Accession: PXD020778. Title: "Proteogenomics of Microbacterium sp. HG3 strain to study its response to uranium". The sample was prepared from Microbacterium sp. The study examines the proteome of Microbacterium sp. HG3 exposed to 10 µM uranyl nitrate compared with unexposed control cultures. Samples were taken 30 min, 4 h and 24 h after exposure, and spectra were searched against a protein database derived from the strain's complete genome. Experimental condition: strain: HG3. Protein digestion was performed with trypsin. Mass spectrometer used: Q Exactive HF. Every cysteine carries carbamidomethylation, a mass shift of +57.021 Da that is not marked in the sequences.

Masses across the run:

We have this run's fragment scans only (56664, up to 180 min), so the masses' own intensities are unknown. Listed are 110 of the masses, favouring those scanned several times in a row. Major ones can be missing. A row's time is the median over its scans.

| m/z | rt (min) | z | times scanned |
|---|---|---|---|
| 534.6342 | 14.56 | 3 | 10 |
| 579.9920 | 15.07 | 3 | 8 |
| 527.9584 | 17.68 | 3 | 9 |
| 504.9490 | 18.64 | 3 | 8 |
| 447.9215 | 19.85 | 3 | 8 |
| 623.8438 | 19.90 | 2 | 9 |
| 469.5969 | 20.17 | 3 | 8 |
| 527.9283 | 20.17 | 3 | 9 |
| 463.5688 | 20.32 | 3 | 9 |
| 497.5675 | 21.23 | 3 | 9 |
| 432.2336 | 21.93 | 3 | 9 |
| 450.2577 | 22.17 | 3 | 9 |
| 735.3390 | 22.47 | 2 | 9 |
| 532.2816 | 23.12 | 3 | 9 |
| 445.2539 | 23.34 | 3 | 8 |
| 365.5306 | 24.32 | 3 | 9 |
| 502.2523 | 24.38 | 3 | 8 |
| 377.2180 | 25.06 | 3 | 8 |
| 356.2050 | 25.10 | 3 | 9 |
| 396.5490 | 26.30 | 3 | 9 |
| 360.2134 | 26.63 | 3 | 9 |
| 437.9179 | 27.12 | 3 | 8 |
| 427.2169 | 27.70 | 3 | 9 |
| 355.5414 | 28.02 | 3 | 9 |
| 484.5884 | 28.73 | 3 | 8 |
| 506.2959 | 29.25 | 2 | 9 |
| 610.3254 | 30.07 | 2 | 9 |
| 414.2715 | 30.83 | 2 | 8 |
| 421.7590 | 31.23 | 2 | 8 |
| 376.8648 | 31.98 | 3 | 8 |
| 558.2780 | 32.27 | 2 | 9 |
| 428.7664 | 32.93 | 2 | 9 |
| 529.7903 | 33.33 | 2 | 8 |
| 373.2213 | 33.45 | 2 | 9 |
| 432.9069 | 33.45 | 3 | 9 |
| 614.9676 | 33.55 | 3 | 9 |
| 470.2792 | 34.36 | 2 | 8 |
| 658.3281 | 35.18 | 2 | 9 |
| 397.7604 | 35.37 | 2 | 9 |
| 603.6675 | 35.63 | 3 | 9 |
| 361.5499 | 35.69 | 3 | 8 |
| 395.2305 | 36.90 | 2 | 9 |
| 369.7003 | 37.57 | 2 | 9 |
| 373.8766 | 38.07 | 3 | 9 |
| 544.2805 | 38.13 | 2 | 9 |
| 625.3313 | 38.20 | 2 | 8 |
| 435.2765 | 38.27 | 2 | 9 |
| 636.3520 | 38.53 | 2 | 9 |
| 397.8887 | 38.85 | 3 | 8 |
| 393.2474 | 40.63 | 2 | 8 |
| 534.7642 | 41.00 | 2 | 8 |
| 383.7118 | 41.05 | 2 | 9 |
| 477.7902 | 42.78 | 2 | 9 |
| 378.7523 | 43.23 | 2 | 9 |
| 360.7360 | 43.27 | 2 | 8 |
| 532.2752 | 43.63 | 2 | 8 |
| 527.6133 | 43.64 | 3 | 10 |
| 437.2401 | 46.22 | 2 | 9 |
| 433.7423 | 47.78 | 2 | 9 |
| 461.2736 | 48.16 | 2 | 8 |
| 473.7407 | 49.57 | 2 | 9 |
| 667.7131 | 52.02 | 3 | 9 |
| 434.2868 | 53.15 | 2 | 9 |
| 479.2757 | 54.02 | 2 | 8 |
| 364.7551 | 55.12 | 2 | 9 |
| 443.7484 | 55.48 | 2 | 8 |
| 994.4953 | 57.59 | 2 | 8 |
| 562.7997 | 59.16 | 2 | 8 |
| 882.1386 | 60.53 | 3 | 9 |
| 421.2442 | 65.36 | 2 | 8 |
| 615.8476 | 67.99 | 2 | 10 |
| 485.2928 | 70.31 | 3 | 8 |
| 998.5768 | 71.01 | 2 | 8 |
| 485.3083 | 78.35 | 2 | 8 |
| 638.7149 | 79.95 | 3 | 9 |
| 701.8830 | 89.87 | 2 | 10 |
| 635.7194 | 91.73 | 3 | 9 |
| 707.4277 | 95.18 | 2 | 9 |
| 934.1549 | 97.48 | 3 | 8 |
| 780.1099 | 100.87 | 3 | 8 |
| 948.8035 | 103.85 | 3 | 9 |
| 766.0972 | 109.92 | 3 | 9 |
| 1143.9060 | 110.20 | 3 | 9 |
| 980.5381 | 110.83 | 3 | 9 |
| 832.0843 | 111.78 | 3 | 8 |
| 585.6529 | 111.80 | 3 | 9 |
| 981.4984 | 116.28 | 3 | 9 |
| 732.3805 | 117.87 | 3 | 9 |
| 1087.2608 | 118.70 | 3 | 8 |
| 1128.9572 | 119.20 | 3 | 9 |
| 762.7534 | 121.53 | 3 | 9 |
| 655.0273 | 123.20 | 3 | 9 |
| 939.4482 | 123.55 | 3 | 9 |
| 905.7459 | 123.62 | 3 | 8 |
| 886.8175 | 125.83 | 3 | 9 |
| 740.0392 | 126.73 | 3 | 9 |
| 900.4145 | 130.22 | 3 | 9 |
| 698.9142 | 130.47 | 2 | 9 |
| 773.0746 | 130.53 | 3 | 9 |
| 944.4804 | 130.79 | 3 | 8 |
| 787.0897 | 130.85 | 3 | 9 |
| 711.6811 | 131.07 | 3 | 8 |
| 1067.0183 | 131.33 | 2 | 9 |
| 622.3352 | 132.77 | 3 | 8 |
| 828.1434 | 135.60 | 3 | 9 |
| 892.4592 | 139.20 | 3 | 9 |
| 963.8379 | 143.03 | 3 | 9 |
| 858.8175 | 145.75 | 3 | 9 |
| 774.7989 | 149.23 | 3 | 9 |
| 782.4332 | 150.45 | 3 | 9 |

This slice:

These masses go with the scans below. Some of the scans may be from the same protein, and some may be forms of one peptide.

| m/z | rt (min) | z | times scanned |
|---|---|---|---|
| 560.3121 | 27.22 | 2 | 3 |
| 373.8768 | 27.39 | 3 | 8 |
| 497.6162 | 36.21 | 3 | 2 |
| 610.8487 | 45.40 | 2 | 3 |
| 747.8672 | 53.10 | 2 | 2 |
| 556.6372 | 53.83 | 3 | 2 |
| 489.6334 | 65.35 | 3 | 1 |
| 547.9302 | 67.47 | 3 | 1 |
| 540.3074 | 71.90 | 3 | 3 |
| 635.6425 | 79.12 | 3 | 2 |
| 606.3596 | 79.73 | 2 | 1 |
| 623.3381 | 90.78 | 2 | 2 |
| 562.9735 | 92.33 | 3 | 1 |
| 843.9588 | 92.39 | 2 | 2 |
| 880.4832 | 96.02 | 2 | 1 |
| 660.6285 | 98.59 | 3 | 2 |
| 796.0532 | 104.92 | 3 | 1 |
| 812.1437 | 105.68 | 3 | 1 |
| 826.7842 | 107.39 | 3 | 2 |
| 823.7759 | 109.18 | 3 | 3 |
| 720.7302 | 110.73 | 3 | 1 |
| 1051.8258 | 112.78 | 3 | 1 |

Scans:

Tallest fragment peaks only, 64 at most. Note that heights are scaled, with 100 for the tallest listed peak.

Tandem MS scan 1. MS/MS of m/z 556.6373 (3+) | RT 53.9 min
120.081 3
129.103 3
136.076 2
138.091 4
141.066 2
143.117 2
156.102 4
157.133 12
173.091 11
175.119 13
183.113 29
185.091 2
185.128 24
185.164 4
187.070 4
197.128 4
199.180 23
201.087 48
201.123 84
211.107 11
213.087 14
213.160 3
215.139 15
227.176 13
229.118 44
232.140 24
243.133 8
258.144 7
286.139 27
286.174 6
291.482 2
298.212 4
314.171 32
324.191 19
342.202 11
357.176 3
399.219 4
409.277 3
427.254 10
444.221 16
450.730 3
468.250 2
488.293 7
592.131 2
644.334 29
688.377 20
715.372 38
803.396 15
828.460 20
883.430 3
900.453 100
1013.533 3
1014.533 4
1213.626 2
What it could be:
1) EVLLAEIPDAEQGKR, near certain
Labelled peaks: {"y8": 900.453, "a2": 201.123, "int. AE": 201.087, "b2": 229.118, "int. LAE": 314.171, "int. LA": 185.128, "int. LL-CO": 199.180, "y6": 688.377, "b3-H2O": 324.191, "int. EI-CO": 215.139, "y7": 803.396, "int. PD": 213.087, "y1": 175.119, "int. LL": 227.176, "int. LA-CO": 157.133, "b2-H2O": 211.107, "b3": 342.202, "int. AE-CO": 173.091, "int. LLAE": 427.254, "int. EI": 243.133, "y4": 488.293, "int. DA": 187.070, "int. LLA": 298.212, "int. VL-CO": 185.164, "y9 isotope": 1014.533, "y9": 1013.533, "y8-NH3": 883.430, "int. VL": 213.160, "y8++": 450.730, "y11": 1213.626, "int. PD-CO": 185.091}

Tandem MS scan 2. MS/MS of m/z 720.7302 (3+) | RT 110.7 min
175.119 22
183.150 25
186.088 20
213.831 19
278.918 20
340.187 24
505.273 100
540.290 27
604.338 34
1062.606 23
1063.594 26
What it could be:
1) GAGATSIPLELSPFTLVGATTR picked at isotope +1, toss-up
Source protein: Holliday junction branch migration DNA helicase RuvB (ruvB, A0ACD4BB51, Microbacterium maritypicum), if the peptide is right
Labelled peaks: {"y5": 505.273, "y6": 604.338, "int. PLE": 340.187, "y1": 175.119, "b3": 186.088}

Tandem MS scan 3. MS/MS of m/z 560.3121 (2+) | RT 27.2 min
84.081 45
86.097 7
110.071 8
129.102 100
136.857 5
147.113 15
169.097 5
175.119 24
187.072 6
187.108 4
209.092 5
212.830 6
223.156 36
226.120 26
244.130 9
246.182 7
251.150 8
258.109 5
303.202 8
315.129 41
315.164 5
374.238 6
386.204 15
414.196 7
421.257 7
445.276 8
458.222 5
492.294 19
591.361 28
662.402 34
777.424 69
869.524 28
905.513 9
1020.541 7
What it could be:
1) VDKDAVAFVR, near certain
Labelled peaks: {"y7": 777.424, "imm(K-NH3)": 84.081, "y6": 662.402, "y5": 591.361, "y1": 175.119, "y4": 492.294, "y8": 905.513, "y3": 421.257, "y9": 1020.541, "b4": 458.222, "int. KDA": 315.164, "a2": 187.108}

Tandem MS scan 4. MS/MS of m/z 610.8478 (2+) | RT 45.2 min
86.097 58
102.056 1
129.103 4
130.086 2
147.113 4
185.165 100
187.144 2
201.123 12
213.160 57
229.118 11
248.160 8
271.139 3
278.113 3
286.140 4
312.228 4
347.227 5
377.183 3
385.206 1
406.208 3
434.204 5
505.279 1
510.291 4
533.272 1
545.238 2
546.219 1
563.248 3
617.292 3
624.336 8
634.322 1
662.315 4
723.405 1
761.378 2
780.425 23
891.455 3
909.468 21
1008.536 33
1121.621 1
What it could be:
1) VIVEGVNYVTK, near certain
Source protein: 50S ribosomal protein L24 (rplX, A0ACD4B493, Microbacterium maritypicum)
Labelled peaks: {"a2": 185.165, "imm(L/I)": 86.097, "b2": 213.160, "y9": 1008.536, "y7": 780.425, "y8": 909.468, "int. VT": 201.123, "int. VE": 229.118, "y5": 624.336, "y2": 248.160, "y3": 347.227, "int. GVNY": 434.204, "y1-H2O": 129.103, "b3": 312.228, "int. VEG": 286.140, "y1": 147.113, "y4": 510.291, "y8-H2O": 891.455, "int. GVN": 271.139, "int. VNY": 377.183, "int. NY": 278.113, "y1-NH3": 130.086, "y6": 723.405, "imm(E)": 102.056, "int. VEGV": 385.206, "y10": 1121.621}

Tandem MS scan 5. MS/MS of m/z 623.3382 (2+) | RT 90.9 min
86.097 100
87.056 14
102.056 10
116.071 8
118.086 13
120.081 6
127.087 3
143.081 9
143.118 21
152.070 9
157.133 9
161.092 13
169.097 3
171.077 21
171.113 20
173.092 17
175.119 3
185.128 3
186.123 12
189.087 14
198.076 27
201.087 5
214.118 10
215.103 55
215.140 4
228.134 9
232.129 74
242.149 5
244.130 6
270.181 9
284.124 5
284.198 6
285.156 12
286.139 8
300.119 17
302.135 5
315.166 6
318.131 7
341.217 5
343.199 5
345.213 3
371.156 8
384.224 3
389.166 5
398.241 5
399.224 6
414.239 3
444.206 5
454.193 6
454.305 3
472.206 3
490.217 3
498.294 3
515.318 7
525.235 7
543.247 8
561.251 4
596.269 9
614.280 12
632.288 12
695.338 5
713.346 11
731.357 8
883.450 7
What it could be:
1) STEATAAVLGINV, near certain
Labelled peaks: {"imm(L/I)": 86.097, "y2": 232.129, "y2-NH3": 215.103, "b2-H2O": 171.077, "int. AV-CO": 143.118, "int. AV": 171.113, "b3-H2O": 300.119, "int. AT": 173.092, "imm(N)": 87.056, "b2": 189.087, "a2": 161.092, "y1": 118.086, "b7-H2O": 614.280, "int. GIN": 285.156, "b7": 632.288, "b8-H2O": 713.346, "imm(E)": 102.056, "y2-H2O": 214.118, "int. AA": 143.081, "int. VLG": 270.181, "int. IN": 228.134, "b8": 731.357, "b4-H2O": 371.156, "b3": 318.131, "b10-H2O": 883.450, "y5": 515.318, "int. AVL": 284.198, "int. ATA": 244.130, "int. ATAA": 315.166, "int. EA": 201.087, "int. AVLG": 341.217, "int. LGIN": 398.241, "int. TEA": 302.135, "b4": 389.166, "int. TEA-H2O": 284.124, "int. AAV": 242.149, "int. TAAV": 343.199, "b6": 561.251, "b5-H2O": 472.206, "y4-H2O": 384.224, "y5-NH3": 498.294, "b5": 490.217, "y3": 345.213}

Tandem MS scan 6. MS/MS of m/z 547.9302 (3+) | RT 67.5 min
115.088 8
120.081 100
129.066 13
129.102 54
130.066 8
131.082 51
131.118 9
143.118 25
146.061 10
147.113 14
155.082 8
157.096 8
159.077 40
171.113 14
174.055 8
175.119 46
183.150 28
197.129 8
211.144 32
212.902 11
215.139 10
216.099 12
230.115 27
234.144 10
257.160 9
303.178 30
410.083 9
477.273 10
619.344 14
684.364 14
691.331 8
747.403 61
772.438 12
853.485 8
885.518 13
What it could be: no reliable match

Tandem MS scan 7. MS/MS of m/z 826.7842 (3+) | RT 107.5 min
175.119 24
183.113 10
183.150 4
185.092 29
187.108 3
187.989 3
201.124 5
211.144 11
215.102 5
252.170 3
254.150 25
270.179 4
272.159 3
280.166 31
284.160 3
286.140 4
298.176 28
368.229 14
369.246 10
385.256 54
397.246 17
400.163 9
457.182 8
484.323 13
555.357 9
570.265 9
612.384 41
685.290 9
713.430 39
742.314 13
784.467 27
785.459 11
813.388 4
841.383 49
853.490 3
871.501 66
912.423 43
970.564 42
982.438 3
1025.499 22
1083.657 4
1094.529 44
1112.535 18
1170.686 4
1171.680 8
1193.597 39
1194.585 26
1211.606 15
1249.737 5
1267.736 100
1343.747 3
What it could be:
1) DFHGIDGVALSVPSIVSATGAVPIR, near certain
Labelled peaks: {"y13": 1267.736, "y9": 871.501, "y3": 385.256, "b8": 841.383, "b11-H2O": 1094.529, "b9": 912.423, "y10": 970.564, "y6": 612.384, "y7": 713.430, "b12-H2O": 1193.597, "int. PSI-H2O": 280.166, "int. PS": 185.092, "int. PSI": 298.176, "y8": 784.467, "int. ALS-H2O": 254.150, "y1": 175.119, "b10": 1025.499, "b11": 1112.535, "int. LSVP": 397.246, "b12": 1211.606, "y3-NH3": 368.229, "y4": 484.323, "b7": 742.314, "int. PI": 211.144, "int. LS-H2O": 183.113, "y5": 555.357, "b5": 570.265, "b6": 685.290, "b3": 400.163, "b4": 457.182, "y13-H2O": 1249.737, "int. LS": 201.124, "int. GID": 286.140, "y11": 1083.657, "a8": 813.388, "int. PI-CO": 183.150, "y12": 1170.686, "int. SV": 187.108, "y9-H2O": 853.490, "int. SVP": 284.160, "int. ALS": 272.159}

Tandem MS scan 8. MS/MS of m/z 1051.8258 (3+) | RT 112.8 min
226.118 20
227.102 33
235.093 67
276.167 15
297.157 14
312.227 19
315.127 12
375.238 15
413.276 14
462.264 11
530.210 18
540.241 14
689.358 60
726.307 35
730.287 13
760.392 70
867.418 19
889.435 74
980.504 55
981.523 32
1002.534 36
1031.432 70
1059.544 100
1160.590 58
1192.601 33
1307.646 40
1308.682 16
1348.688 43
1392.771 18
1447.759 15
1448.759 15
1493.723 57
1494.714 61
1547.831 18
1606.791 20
What it could be: no reliable match
Several fragments fit a peptide of similar m/z: GLAQSLNEHEIGVVVLGEFTGIEAGQEVTR (3+), giving y2 276.167, y3 375.238, y6 689.358, y7 760.392, y8 889.435, y10 1059.544, y11 1160.590, b11 1192.601, b13 1348.688, b14 1447.759, y14 1493.723

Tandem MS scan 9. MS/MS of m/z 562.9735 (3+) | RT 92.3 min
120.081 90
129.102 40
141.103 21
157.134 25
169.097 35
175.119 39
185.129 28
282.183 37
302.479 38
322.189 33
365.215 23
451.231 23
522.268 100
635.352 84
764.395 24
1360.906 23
What it could be:
1) IAPALTIGDAELAEFR, near certain
Labelled peaks: {"y4": 522.268, "imm(F)": 120.081, "y5": 635.352, "y1": 175.119, "b3": 282.183, "int. AP": 169.097, "y2": 322.189, "b2": 185.129, "a2": 157.134, "y6": 764.395, "y3": 451.231, "int. AP-CO": 141.103}

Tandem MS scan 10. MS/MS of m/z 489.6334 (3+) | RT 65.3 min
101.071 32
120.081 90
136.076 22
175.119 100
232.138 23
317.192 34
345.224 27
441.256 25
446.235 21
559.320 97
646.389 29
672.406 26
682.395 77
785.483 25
What it could be:
1) VRGQLQLLLEAAR, near certain
Source protein: Holliday junction branch migration DNA helicase RuvB (ruvB, A0ACD4BB51, Microbacterium maritypicum)
Labelled peaks: {"y1": 175.119, "y5": 559.320, "b2-NH3++": 120.081, "b6": 682.395, "y3": 317.192, "imm(Q)": 101.071, "y6": 672.406, "b4": 441.256, "y7": 785.483, "y4": 446.235}

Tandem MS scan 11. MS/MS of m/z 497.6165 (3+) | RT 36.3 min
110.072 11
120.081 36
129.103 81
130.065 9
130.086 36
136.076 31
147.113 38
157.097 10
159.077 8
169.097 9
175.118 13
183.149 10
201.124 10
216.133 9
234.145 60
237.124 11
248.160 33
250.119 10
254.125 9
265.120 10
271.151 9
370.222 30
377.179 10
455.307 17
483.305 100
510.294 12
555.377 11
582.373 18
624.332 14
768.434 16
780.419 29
Compared with scan 4, the neutral mass is about 270.15 Da heavier. Shared peaks include that scan's y1, y2, y4, y5 and y7. Shifted by that mass: scan 4's b2 to 483.305 (b4 here), b3 to 582.373 (b5 here).
What it could be:
1) NRVIVEGVNYVTK, near certain
Source protein: 50S ribosomal protein L24 (rplX, A0ACD4B493, Microbacterium maritypicum)
Labelled peaks: {"b4": 483.305, "y1-H2O": 129.103, "y1": 147.113, "y1-NH3": 130.086, "y2": 248.160, "imm(Y)": 136.076, "b3": 370.222, "y7": 780.419, "b5": 582.373, "a4": 455.307, "b7": 768.434, "y5": 624.332, "y4": 510.294, "int. GV": 157.097, "int. VT": 201.124, "int. VNY": 377.179, "b2": 271.151, "b2-NH3": 254.125}

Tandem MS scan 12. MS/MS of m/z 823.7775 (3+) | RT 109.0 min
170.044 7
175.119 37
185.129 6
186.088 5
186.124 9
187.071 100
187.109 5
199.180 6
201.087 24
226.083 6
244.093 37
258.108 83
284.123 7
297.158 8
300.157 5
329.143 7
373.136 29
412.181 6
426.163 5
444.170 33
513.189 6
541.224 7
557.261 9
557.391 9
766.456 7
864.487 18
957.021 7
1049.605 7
What it could be:
1) DAGEALSVGVVGNAAEVFPELLRR, very likely
Labelled peaks: {"b2": 187.071, "int. AGE": 258.108, "b3": 244.093, "y1": 175.119, "b5": 444.170, "b4": 373.136, "int. EA": 201.087, "b6": 557.261, "y4": 557.391, "y18++": 957.021, "y6-NH3": 766.456, "int. AL": 185.129, "b3-H2O": 226.083, "int. AEV": 300.157, "int. NA": 186.088, "b5-H2O": 426.163, "int. SV": 187.109}

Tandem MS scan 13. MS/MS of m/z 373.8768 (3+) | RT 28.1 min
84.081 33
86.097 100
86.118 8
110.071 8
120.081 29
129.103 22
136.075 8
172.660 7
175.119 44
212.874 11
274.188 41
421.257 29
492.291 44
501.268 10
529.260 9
Same neutral mass as scan 3, at another charge. Shared peaks include that scan's y1, y3 and y4.
What it could be:
1) VDKDAVAFVR, near certain
Labelled peaks: {"y1": 175.119, "y4": 492.291, "y2": 274.188, "imm(K-NH3)": 84.081, "imm(F)": 120.081, "y3": 421.257, "a5": 501.268, "b5": 529.260}

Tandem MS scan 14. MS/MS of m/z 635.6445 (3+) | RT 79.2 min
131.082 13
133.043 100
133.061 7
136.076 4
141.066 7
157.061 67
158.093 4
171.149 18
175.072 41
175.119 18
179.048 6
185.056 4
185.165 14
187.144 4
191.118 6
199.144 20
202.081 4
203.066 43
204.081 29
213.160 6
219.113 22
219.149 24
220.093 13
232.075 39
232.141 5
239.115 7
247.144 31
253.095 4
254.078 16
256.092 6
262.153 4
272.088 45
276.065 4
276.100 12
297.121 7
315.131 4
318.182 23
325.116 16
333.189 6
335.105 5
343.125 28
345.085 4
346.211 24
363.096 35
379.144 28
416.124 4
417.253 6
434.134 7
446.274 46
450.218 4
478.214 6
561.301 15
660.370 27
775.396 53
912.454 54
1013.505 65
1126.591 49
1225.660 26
What it could be:
1) SDCAFVVLTHDVDLASR, near certain
Labelled peaks: {"imm(C(cam))": 133.043, "y9": 1013.505, "y8": 912.454, "y7": 775.396, "y10": 1126.591, "y4": 446.274, "b2": 203.066, "a2": 175.072, "int. CA": 232.075, "b3": 363.096, "int. FV": 247.144, "int. CA-CO": 204.081, "int. CAF": 379.144, "y6": 660.370, "y11": 1225.660, "int. FVV": 346.211, "int. FV-CO": 219.149, "int. AFV": 318.182, "int. AF": 219.113, "int. VV": 199.144, "y1": 175.119, "int. VV-CO": 171.149, "y5": 561.301, "int. VL-CO": 185.165, "b4": 434.134, "int. TH": 239.115, "int. VL": 213.160, "int. AF-CO": 191.118, "int. AFVV": 417.253, "y3": 333.189, "int. CAFV": 478.214, "a3": 335.105, "y1-NH3": 158.093, "int. HD": 253.095, "b4-H2O": 416.124, "int. DC": 276.065, "y2": 262.153, "b3-H2O": 345.085, "b2-H2O": 185.056}

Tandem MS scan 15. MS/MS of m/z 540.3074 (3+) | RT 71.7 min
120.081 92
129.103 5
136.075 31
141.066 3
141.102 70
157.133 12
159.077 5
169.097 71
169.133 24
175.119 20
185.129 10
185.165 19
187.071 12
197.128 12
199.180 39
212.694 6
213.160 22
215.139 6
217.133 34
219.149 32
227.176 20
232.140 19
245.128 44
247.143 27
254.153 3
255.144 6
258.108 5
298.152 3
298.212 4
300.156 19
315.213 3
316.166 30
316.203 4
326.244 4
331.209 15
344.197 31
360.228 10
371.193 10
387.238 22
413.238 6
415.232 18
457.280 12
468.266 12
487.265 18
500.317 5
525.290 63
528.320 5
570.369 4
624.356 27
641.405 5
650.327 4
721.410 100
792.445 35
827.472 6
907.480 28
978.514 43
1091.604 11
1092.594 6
What it could be:
1) APFVLLADAPVGHVGR, near certain
Labelled peaks: {"y7": 721.410, "imm(F)": 120.081, "b2": 169.097, "a2": 141.102, "y5": 525.290, "int. PF": 245.128, "y10": 978.514, "int. LL-CO": 199.180, "y8": 792.445, "int. PF-CO": 217.133, "int. FV-CO": 219.149, "int. PFV": 344.197, "b3": 316.166, "y9": 907.480, "y6": 624.356, "int. FV": 247.143, "int. PV-CO": 169.133, "int. VL": 213.160, "a4": 387.238, "int. LL": 227.176, "y1": 175.119, "int. LAD": 300.156, "int. VL-CO": 185.165, "y2": 232.140, "b4": 415.232, "y3": 331.209, "y4": 468.266, "int. PFVL": 457.280, "int. PV": 197.128, "int. AD": 187.071, "int. LA-CO": 157.133, "y11": 1091.604, "int. LA": 185.129, "int. LADA": 371.193, "int. FVL": 360.228, "int. LLAD": 413.238, "b8": 827.472, "b6": 641.405, "b5": 528.320, "int. ADA": 258.108, "int. AD-CO": 159.077, "int. LLA": 298.212, "int. VLL": 326.244, "int. PFVLL": 570.369, "b3-H2O": 298.152}

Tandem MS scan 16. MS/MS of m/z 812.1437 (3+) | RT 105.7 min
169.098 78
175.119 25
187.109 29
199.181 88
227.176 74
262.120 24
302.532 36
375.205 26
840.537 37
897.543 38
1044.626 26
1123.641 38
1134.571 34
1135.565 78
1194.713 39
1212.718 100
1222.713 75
What it could be:
1) ILLAEIRGEQVPAFGPLQTILR, very likely
Labelled peaks: {"y11": 1212.718, "a2": 199.181, "int. PA": 169.098, "b11": 1222.713, "b2": 227.176, "y11-H2O": 1194.713, "y8": 897.543, "b10": 1123.641, "y7": 840.537, "y9": 1044.626, "y1": 175.119}

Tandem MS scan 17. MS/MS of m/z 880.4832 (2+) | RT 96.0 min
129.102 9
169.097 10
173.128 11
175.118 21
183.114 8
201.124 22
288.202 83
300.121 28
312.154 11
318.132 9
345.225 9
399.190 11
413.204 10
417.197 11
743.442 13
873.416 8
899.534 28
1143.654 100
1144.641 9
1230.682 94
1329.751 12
What it could be:
1) LSETVSPFGVGAIVDIR, near certain
Labelled peaks: {"y11": 1143.654, "y12": 1230.682, "y2": 288.202, "y9": 899.534, "int. SET-H2O": 300.121, "b2": 201.124, "y1": 175.118, "y7": 743.442, "y13": 1329.751, "int. SETV": 417.197, "b3-H2O": 312.154, "a2": 173.128, "b4-H2O": 413.204, "int. SET": 318.132, "b2-H2O": 183.114}

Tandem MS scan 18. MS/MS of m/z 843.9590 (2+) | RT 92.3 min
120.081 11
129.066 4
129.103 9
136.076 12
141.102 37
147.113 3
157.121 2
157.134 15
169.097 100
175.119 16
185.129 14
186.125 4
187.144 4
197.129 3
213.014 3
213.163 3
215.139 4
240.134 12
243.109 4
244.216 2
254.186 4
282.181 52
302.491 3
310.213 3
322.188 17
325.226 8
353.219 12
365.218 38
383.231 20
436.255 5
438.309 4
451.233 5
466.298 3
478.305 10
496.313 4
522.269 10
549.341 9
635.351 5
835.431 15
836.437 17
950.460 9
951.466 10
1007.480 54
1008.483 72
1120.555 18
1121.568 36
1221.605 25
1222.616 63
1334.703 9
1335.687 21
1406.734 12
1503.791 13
Same neutral mass as scan 9, in a different charge state and at about the same time. Recurring here: that scan's b2, b3, y1, y2, y3, y4 and y5.
What it could be:
1) IAPALTIGDAELAEFR, near certain
Labelled peaks: {"y9": 1007.480, "b3": 282.181, "y11": 1221.605, "int. PALT": 383.231, "y10": 1120.555, "y2": 322.188, "y1": 175.119, "y7": 835.431, "a2": 157.134, "b2": 185.129, "int. APA": 240.134, "b4": 353.219, "imm(F)": 120.081, "y4": 522.269, "y8 isotope": 951.466, "y12": 1334.703, "b6-H2O": 549.341, "y8": 950.460, "a4": 325.226, "y3": 451.233, "y5": 635.351, "a3": 254.186, "a5": 438.309, "int. PALTI": 496.313, "b5": 466.298}

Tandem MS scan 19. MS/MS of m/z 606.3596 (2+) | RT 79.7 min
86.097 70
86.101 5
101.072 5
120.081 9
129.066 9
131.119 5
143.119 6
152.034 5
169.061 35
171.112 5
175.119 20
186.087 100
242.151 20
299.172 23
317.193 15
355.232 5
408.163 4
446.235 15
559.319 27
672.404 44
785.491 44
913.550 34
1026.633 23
Against scan 10, the neutral mass is about 255.17 Da lighter. The peaks in common include that scan's y1, y3, y4, y5, y6 and y7. Moved by the same mass: that scan's b4 to 186.087 (b2 here).
What it could be:
1) GQLQLLLEAAR, near certain
Source protein: Holliday junction branch migration DNA helicase RuvB (ruvB, A0ACD4BB51, Microbacterium maritypicum)
Labelled peaks: {"b2": 186.087, "imm(L/I)": 86.097, "y6": 672.404, "y7": 785.491, "b2-NH3": 169.061, "y8": 913.550, "y5": 559.319, "y9": 1026.633, "b3": 299.172, "y1": 175.119, "int. QL": 242.151, "y3": 317.193, "y4": 446.235, "imm(Q)": 101.072, "int. LQL": 355.232}

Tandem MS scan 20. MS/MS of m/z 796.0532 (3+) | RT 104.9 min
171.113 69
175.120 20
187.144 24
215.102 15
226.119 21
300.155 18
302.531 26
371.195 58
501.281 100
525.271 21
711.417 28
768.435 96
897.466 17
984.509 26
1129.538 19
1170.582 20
What it could be:
1) GLEAIATAPTNSMFEAAWNTYK, toss-up
Labelled peaks: {"b2": 171.113, "b4": 371.195, "y4": 525.271, "y9": 1129.538, "b3": 300.155}

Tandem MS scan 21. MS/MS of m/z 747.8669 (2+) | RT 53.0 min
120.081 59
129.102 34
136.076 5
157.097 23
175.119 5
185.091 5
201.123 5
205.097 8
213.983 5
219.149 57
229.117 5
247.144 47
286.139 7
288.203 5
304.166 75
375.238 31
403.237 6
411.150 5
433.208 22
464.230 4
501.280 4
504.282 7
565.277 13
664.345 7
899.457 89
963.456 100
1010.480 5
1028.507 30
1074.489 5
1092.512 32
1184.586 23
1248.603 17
What it could be:
1) VFGVEPSDVTAAM[+15.9949]R, near certain
Labelled peaks: {"y9": 963.456, "y9-CH4SO": 899.457, "b3": 304.166, "imm(F)": 120.081, "a2": 219.149, "b2": 247.144, "int. GV-CO": 129.102, "a4": 375.238, "y10-CH4SO": 1028.507, "y12-CH4SO": 1184.586, "int. GV": 157.097, "int. FGVE": 433.208, "y5": 565.277, "int. FG": 205.097, "int. GVE": 286.139, "y6": 664.345, "b4": 403.237, "y1": 175.119, "y10-H2O": 1074.489, "int. PS": 185.091, "int. VE": 229.117, "int. VT": 201.123, "y5-CH4SO": 501.280, "y4": 464.230}

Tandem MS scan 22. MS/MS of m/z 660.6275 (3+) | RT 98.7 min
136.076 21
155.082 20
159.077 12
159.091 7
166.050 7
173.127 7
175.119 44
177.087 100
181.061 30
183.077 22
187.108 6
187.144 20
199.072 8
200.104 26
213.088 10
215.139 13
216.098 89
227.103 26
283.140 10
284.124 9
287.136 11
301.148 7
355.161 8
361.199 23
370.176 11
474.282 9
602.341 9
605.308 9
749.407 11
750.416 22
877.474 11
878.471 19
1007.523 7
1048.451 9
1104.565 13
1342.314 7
What it could be: not identified
Several fragments fit a peptide of similar m/z: AQTLEEFGPEQFQLWR (3+), giving y1 175.119, b2 200.104, b3 301.148, y2 361.199, y3 474.282, y4 602.341, y5 749.407, y6 877.474

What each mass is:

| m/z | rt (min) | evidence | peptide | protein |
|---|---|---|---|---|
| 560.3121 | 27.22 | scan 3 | VDKDAVAFVR | - |
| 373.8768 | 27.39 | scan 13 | VDKDAVAFVR | - |
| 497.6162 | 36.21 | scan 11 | NRVIVEGVNYVTK | rplX |
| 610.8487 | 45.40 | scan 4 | VIVEGVNYVTK | rplX |
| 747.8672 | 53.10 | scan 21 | VFGVEPSDVTAAM[+15.9949]R | - |
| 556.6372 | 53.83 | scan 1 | EVLLAEIPDAEQGKR | - |
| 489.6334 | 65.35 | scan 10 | VRGQLQLLLEAAR | ruvB |
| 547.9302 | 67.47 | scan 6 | no label | - |
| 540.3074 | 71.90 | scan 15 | APFVLLADAPVGHVGR | - |
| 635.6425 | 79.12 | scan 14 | SDCAFVVLTHDVDLASR | - |
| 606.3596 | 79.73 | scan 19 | GQLQLLLEAAR | ruvB |
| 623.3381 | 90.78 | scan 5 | STEATAAVLGINV | - |
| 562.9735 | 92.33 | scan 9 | IAPALTIGDAELAEFR | - |
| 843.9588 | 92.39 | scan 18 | IAPALTIGDAELAEFR | - |
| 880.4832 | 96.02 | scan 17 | LSETVSPFGVGAIVDIR | - |
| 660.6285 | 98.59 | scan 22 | no label | - |
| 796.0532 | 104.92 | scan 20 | GLEAIATAPTNSMFEAAWNTYK (uncertain) | - |
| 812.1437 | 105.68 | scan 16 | ILLAEIRGEQVPAFGPLQTILR | - |
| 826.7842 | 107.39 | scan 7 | DFHGIDGVALSVPSIVSATGAVPIR | - |
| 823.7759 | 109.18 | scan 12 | DAGEALSVGVVGNAAEVFPELLRR | - |
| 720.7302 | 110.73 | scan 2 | GAGATSIPLELSPFTLVGATTR picked at isotope +1 (uncertain) | ruvB, if the peptide is right |
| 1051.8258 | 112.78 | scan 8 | no label | - |

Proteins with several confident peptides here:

- Scans 4 and 11: 2 peptides of 50S ribosomal protein L24 (rplX, A0ACD4B493, Microbacterium maritypicum). These scans cover residues 38-50 of its 119 residues.
- Scans 10 and 19: 2 peptides of Holliday junction branch migration DNA helicase RuvB (ruvB, A0ACD4BB51, Microbacterium maritypicum). These scans cover residues 36-48 of its 341 residues. Scan 2 may belong here too.